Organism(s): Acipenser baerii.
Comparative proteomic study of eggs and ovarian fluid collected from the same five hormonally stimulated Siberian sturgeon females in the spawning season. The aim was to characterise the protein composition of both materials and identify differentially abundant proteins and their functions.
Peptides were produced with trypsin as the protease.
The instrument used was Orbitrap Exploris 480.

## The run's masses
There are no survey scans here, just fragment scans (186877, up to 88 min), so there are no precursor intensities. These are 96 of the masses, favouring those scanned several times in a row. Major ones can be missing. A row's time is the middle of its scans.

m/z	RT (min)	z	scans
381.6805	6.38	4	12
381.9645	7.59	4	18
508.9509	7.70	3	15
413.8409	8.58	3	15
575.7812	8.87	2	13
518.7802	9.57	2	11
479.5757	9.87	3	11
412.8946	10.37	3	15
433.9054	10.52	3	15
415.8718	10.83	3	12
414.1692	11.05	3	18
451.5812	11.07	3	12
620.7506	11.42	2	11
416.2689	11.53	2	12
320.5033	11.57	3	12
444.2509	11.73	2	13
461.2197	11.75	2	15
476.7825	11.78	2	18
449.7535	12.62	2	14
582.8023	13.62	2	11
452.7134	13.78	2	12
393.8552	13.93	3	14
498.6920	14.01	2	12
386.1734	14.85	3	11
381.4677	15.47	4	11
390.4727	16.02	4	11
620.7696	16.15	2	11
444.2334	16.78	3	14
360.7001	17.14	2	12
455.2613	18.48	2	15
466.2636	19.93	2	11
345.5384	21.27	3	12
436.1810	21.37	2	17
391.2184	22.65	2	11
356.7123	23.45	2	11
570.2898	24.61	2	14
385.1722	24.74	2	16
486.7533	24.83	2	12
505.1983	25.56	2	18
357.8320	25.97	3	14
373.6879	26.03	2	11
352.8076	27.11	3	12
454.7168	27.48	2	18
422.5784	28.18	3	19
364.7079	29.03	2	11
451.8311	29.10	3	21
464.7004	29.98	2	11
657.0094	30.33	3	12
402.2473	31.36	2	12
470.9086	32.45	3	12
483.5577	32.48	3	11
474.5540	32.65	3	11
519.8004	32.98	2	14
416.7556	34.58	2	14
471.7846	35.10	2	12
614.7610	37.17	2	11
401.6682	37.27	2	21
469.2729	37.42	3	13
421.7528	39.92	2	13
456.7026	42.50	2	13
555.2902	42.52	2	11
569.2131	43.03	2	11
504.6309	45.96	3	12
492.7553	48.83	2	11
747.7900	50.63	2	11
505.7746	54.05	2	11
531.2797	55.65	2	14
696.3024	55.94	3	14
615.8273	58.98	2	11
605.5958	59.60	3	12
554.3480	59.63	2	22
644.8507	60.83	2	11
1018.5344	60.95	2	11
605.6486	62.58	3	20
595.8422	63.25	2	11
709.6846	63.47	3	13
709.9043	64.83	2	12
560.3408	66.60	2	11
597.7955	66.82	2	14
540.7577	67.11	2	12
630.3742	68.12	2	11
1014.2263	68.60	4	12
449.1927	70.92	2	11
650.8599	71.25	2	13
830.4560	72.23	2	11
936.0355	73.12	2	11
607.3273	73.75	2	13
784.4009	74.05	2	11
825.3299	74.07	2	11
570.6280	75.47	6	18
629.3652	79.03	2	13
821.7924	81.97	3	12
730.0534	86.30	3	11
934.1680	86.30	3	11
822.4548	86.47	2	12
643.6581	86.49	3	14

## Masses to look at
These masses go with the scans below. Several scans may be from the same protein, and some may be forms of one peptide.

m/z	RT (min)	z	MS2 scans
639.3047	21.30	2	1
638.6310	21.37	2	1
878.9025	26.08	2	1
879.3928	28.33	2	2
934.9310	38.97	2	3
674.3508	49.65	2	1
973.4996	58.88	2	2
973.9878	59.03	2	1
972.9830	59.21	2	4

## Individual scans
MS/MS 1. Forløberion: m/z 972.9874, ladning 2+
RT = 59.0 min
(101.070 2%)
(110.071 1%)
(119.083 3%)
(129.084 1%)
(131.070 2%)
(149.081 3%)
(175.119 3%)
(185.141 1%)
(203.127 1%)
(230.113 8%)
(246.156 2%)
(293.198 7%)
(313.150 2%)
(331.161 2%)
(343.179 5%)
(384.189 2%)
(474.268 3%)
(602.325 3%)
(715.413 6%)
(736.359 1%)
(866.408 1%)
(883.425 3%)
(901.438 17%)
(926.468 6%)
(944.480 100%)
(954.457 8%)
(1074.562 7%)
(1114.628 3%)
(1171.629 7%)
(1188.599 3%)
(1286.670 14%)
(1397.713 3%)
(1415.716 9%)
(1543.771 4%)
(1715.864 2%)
Leading candidate: TQTAQEN(deam)GANTILQDIAR
Match probability: 0.99
From: Elongation factor 1-delta (EOD39_9168, A0A444U1I1, Acipenser ruthenus)
Fragment annotation: 101.070: immonium Q, 175.119: y1, 230.113: b2, 246.156: y2, 313.150: b3-H2O, 331.161: b3, 384.189: b4-H2O, 474.268: y4, 602.325: y5, 715.413: y6, 1114.628: y10, 1286.670: y12, 1397.713: y13-H2O, 1415.716: y13, 1543.771: y14, 1715.864: y16

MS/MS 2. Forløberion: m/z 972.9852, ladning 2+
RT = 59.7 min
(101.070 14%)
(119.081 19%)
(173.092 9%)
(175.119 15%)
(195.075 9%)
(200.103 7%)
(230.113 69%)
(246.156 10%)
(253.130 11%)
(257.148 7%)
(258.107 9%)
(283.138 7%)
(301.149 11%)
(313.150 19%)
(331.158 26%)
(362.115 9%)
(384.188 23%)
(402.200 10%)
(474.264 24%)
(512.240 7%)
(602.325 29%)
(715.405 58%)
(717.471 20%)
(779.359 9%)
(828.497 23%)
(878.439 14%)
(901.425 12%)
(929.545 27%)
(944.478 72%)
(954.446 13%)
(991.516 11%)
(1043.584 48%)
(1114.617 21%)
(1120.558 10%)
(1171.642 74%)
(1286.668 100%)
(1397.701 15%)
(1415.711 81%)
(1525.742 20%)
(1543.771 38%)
The same precursor as scan 1. Shared peaks include scan 1's y2, y4, y5, y6, y10, y12, y13 and y14.
Leading candidate: TQTAQEN(deam)GANTILQDIAR
Match probability: 0.99
From: Elongation factor 1-delta (EOD39_9168, A0A444U1I1, Acipenser ruthenus)
Fragment annotation: 101.070: immonium Q, 173.092: internal-TA, 175.119: y1, 200.103: internal-AQ, 230.113: b2, 246.156: y2, 258.107: internal-QE, 283.138: internal-QTA-H2O, 301.149: internal-QTA, 313.150: b3-H2O, 331.158: b3, 384.188: b4-H2O, 402.200: b4, 474.264: y4, 512.240: b5-H2O, 602.325: y5, 715.405: y6, 828.497: y7, 929.545: y8, 1043.584: y9, 1114.617: y10, 1171.642: y11, 1286.668: y12, 1397.701: y13-H2O, 1415.711: y13, 1525.742: y14-H2O, 1543.771: y14

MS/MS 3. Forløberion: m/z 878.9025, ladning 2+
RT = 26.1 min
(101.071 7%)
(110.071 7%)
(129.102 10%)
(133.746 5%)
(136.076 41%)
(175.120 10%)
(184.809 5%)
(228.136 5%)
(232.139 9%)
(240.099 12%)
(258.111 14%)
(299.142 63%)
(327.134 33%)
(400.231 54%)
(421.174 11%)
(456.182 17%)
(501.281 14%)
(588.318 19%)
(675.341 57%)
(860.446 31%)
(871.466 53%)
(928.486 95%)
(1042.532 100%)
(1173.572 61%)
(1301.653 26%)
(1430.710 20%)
Leading candidate: YYEQMNGPVSSTPAGR
Match probability: 0.99
From: Elongation factor 1-delta (EOD39_9168, A0A444U1I1, Acipenser ruthenus)
Fragment annotation: 101.071: immonium Q, 136.076: immonium Y, 175.120: y1, 232.139: y2, 240.099: internal-EQ-H2O, 258.111: internal-EQ, 299.142: a2, 327.134: b2, 400.231: y4, 421.174: internal-YEQ, 456.182: b3, 501.281: y5, 588.318: y6, 675.341: y7, 871.466: y9, 928.486: y10, 1042.532: y11, 1173.572: y12

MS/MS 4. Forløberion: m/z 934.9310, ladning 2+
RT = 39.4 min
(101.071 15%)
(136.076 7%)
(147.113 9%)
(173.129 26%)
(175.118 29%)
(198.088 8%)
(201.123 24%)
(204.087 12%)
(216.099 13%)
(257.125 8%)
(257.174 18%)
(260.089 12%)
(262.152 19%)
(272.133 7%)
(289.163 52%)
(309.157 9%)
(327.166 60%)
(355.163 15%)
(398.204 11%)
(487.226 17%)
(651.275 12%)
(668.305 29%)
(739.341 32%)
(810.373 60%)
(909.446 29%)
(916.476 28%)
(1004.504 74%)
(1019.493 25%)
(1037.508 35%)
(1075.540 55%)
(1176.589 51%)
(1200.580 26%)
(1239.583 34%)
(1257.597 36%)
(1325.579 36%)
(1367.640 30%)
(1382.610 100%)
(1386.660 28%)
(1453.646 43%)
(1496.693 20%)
Leading candidate: SLAGSAGC(mmts)TAGEQSELVSR
Match probability: 0.99
From: a variant or close relative of Elongation factor 1-delta (EOD39_9168, A0A444U1I1, Acipenser ruthenus)
Fragment annotation: 101.071: immonium Q, 173.129: a2, 175.118: y1, 198.088: internal-QS-H2O, 201.123: b2, 216.099: internal-QS, 262.152: y2, 398.204: b5-H2O, 1004.504: y9, 1075.540: y10, 1176.589: y11, 1325.579: y12, 1382.610: y13, 1453.646: y14

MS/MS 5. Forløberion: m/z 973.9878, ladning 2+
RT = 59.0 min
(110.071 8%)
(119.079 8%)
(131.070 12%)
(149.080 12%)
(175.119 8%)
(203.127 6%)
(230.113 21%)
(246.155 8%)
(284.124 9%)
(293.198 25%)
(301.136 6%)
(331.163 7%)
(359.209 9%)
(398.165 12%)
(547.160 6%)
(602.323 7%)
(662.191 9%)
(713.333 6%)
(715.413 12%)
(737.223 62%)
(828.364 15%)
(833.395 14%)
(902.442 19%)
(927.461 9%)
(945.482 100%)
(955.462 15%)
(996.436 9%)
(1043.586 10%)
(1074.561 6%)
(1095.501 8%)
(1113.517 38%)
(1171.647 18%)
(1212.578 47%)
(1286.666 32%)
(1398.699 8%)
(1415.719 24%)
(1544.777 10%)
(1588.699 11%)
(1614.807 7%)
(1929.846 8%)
Leading candidate: TQTAQEN(deam)GANTILQDIAR with an M+2 precursor
Match probability: 0.85
From: Elongation factor 1-delta (EOD39_9168, A0A444U1I1, Acipenser ruthenus)
Fragment annotation: 175.119: y1, 230.113: b2, 246.155: y2, 331.163: b3, 602.323: y5, 715.413: y6, 1043.586: y9, 1171.647: y11, 1286.666: y12, 1398.699: y13-NH3, 1415.719: y13, 1614.807: y15

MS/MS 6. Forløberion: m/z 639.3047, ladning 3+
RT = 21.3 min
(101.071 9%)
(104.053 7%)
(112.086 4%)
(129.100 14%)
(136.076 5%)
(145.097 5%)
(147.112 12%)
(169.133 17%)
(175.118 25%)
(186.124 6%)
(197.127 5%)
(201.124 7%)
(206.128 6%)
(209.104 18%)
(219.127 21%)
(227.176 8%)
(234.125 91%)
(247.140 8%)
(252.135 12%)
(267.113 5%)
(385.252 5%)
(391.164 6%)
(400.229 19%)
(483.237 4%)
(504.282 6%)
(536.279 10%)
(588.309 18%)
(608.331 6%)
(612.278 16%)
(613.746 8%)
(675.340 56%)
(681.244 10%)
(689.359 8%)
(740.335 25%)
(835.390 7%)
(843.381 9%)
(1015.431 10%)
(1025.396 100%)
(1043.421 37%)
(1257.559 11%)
Leading candidate: RYYEQMN(deam)GPVSSTPAGR with an M+2 precursor
Match probability: 0.85
From: Elongation factor 1-delta (EOD39_9168, A0A444U1I1, Acipenser ruthenus)
Fragment annotation: 101.071: immonium Q, 104.053: immonium M, 112.086: immonium R-NH3, 136.076: immonium Y, 169.133: internal-PV-CO, 175.118: y1, 197.127: internal-PV, 400.229: y4, 483.237: b3, 588.309: y6, 612.278: b4, 675.340: y7, 740.335: b5, 1015.431: a8, 1043.421: b8

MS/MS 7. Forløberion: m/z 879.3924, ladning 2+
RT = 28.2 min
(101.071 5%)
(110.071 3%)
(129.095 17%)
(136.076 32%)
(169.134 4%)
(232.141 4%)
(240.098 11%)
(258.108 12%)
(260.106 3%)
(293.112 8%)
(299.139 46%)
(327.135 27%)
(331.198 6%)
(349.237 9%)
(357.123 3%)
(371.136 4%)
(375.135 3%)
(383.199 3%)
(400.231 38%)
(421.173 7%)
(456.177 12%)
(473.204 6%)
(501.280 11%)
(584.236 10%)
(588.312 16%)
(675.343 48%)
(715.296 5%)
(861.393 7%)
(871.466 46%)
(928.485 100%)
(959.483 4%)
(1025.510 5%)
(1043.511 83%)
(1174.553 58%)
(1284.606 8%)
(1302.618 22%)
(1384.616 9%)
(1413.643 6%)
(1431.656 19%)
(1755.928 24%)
Compared with scan 3, the neutral mass is about 0.98 Da heavier. Recurring here: scan 3's b3, y2, y4, y5, y6, y7, y9 and y10. Shifted by that mass: that scan's y11 to 1043.511, y12 to 1174.553.
Leading candidate: YYEQMN(deam)GPVSSTPAGR
Match probability: 0.99
From: Elongation factor 1-delta (EOD39_9168, A0A444U1I1, Acipenser ruthenus)
Fragment annotation: 101.071: immonium Q, 136.076: immonium Y, 232.141: y2, 240.098: internal-EQ-H2O, 258.108: internal-EQ, 260.106: internal-QM, 293.112: internal-YE, 299.139: a2, 327.135: b2, 375.135: internal-QMN(deam), 400.231: y4, 421.173: internal-YEQ, 456.177: b3, 501.280: y5, 584.236: b4, 588.312: y6, 675.343: y7, 871.466: y9, 928.485: y10, 1025.510: y11-H2O, 1043.511: y11, 1174.553: y12, 1284.606: y13-H2O, 1302.618: y13, 1413.643: y14-H2O, 1431.656: y14

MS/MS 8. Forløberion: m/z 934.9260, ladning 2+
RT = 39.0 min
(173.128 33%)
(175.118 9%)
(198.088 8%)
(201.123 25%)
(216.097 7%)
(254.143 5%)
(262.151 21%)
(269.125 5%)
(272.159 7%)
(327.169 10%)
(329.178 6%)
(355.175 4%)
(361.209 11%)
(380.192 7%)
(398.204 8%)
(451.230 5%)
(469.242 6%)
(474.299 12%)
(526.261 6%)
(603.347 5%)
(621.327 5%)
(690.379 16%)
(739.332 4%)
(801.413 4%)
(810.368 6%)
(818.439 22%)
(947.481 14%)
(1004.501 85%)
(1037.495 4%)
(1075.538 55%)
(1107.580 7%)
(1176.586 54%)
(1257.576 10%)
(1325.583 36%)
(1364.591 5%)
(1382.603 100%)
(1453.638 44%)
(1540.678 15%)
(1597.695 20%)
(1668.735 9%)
The same precursor as scan 4 and at about the same time. Recurring here: that scan's y1, y2, y9, y10, y11, y12, y13 and y14.
Leading candidate: SLAGSAGC(mmts)TAGEQSELVSR
Match probability: 0.99
From: a variant or close relative of Elongation factor 1-delta (EOD39_9168, A0A444U1I1, Acipenser ruthenus)
Fragment annotation: 173.128: a2, 175.118: y1, 198.088: internal-QS-H2O, 201.123: b2, 216.097: internal-QS, 262.151: y2, 272.159: b3, 329.178: b4, 398.204: b5-H2O, 469.242: b6-H2O, 474.299: y4, 526.261: b7-H2O, 603.347: y5, 690.379: y6, 801.413: y7-NH3, 818.439: y7, 947.481: y8, 1004.501: y9, 1075.538: y10, 1176.586: y11, 1325.583: y12, 1364.591: y13-H2O, 1382.603: y13, 1453.638: y14, 1540.678: y15, 1597.695: y16, 1668.735: y17

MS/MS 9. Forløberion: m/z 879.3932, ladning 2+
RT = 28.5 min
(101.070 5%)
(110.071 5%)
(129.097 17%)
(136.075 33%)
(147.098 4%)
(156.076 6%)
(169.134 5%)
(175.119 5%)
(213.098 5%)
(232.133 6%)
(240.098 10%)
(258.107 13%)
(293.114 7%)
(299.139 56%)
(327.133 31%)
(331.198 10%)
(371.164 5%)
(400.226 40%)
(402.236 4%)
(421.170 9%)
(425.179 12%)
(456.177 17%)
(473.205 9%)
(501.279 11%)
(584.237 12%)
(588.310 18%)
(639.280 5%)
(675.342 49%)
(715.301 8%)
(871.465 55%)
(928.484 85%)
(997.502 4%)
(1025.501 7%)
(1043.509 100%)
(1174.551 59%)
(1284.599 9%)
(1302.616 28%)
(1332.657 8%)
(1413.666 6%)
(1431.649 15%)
The same precursor as scan 7 and at about the same time. Shared peaks include that scan's y6, y7, y9, y10, y11, y12, y13 and y14.
Leading candidate: YYEQMN(deam)GPVSSTPAGR
Match probability: 0.99
From: Elongation factor 1-delta (EOD39_9168, A0A444U1I1, Acipenser ruthenus)
Fragment annotation: 101.070: immonium Q, 136.075: immonium Y, 175.119: y1, 240.098: internal-EQ-H2O, 258.107: internal-EQ, 293.114: internal-YE, 299.139: a2, 327.133: b2, 400.226: y4, 421.170: internal-YEQ, 456.177: b3, 501.279: y5, 584.237: b4, 588.310: y6, 675.342: y7, 871.465: y9, 928.484: y10, 1025.501: y11-H2O, 1043.509: y11, 1174.551: y12, 1284.599: y13-H2O, 1302.616: y13, 1431.649: y14

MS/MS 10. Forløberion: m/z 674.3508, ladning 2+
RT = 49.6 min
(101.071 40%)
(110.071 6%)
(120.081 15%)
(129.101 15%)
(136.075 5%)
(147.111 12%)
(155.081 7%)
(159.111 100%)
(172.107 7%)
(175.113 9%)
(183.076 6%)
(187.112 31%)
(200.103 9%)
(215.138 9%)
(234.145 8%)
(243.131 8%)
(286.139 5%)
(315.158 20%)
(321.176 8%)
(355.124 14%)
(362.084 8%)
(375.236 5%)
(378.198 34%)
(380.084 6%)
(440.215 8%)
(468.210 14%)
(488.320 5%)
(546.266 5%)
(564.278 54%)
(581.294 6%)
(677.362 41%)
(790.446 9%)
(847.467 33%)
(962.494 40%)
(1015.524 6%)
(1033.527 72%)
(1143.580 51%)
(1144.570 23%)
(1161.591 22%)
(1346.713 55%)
Leading candidate: SVQADGLLWGSSK
Match probability: 0.99
From: a variant or close relative of Elongation factor 1-delta (EOD39_9168, A0A444U1I1, Acipenser ruthenus)
Fragment annotation: 101.071: immonium Q, 129.101: y1-H2O, 147.111: y1, 159.111: a2, 172.107: internal-QA-CO, 200.103: internal-QA, 234.145: y2, 286.139: internal-DGL, 321.176: y3, 378.198: y4, 546.266: y5-H2O, 564.278: y5, 581.294: y11++, 677.362: y6, 790.446: y7, 847.467: y8, 962.494: y9, 1015.524: y10-H2O, 1033.527: y10, 1143.580: y11-H2O, 1144.570: y11-NH3, 1161.591: y11

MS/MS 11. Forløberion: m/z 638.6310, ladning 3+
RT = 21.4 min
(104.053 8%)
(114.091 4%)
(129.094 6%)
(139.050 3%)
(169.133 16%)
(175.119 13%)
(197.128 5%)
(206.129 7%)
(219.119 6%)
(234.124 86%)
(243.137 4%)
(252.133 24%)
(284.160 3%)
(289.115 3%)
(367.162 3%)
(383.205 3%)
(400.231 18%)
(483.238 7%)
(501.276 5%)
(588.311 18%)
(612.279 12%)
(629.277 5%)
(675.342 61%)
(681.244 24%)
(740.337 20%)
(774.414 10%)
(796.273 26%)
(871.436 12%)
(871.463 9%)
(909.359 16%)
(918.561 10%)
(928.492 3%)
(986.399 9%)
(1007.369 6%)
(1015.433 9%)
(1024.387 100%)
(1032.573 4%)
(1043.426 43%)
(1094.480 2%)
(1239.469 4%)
Relative to scan 9, this peptide measures about 156.10 Da heavier. Recurring here: scan 9's y1, y4, y5, y6, y7, y9 and y10. Moved by the same mass: that scan's b2 to 483.238 (b3 here), b3 to 612.279 (b4 here), b4 to 740.337 (b5 here).
Leading candidate: RYYEQMN(deam)GPVSSTPAGR
Match probability: 0.90
From: Elongation factor 1-delta (EOD39_9168, A0A444U1I1, Acipenser ruthenus)
Fragment annotation: 104.053: immonium M, 175.119: y1, 284.160: internal-PVS, 383.205: y4-NH3, 400.231: y4, 483.238: b3, 501.276: y5, 588.311: y6, 612.279: b4, 675.342: y7, 740.337: b5, 774.414: y8, 871.463: y9, 928.492: y10, 986.399: b7, 1015.433: a8, 1043.426: b8

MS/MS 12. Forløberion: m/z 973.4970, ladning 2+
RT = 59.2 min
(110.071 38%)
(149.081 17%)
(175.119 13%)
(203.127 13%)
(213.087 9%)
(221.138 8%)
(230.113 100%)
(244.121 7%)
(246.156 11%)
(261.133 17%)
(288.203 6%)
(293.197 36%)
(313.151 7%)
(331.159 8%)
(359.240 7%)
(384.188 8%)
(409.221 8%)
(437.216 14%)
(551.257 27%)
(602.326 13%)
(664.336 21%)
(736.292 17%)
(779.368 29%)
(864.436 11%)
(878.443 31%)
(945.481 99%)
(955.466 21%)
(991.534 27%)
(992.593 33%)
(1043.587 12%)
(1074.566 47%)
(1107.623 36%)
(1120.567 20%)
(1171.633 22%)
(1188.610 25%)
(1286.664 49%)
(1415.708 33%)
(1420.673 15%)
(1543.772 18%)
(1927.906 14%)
Leading candidate: TQTAQEN(deam)GANTILQDIAR with an M+1 precursor
Match probability: 0.90
From: Elongation factor 1-delta (EOD39_9168, A0A444U1I1, Acipenser ruthenus)
Fragment annotation: 175.119: y1, 213.087: b2-NH3, 230.113: b2, 246.156: y2, 313.151: b3-H2O, 331.159: b3, 359.240: y3, 384.188: b4-H2O, 602.326: y5, 1043.587: y9, 1171.633: y11, 1286.664: y12, 1415.708: y13, 1543.772: y14

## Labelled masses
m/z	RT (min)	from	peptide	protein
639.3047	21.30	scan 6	RYYEQMN(deam)GPVSSTPAGR with an M+2 precursor	Elongation factor 1-delta (A0A444U1I1)
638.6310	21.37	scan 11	RYYEQMN(deam)GPVSSTPAGR	Elongation factor 1-delta (A0A444U1I1)
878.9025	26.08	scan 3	YYEQMNGPVSSTPAGR	Elongation factor 1-delta (A0A444U1I1)
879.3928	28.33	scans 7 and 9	YYEQMN(deam)GPVSSTPAGR	Elongation factor 1-delta (A0A444U1I1)
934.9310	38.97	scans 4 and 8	SLAGSAGC(mmts)TAGEQSELVSR	a variant or close relative of Elongation factor 1-delta (A0A444U1I1)
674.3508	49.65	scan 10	SVQADGLLWGSSK	a variant or close relative of Elongation factor 1-delta (A0A444U1I1)
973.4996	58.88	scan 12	TQTAQEN(deam)GANTILQDIAR with an M+1 precursor	Elongation factor 1-delta (A0A444U1I1)
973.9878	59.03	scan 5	TQTAQEN(deam)GANTILQDIAR with an M+2 precursor	Elongation factor 1-delta (A0A444U1I1)
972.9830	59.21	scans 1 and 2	TQTAQEN(deam)GANTILQDIAR	Elongation factor 1-delta (A0A444U1I1)

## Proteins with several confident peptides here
- Scans 1, 2, 3, 4, 5, 6, 7, 8, 9, 10, 11 and 12: 5 peptides of Elongation factor 1-delta (EOD39_9168, A0A444U1I1, Acipenser ruthenus) or of its close relatives.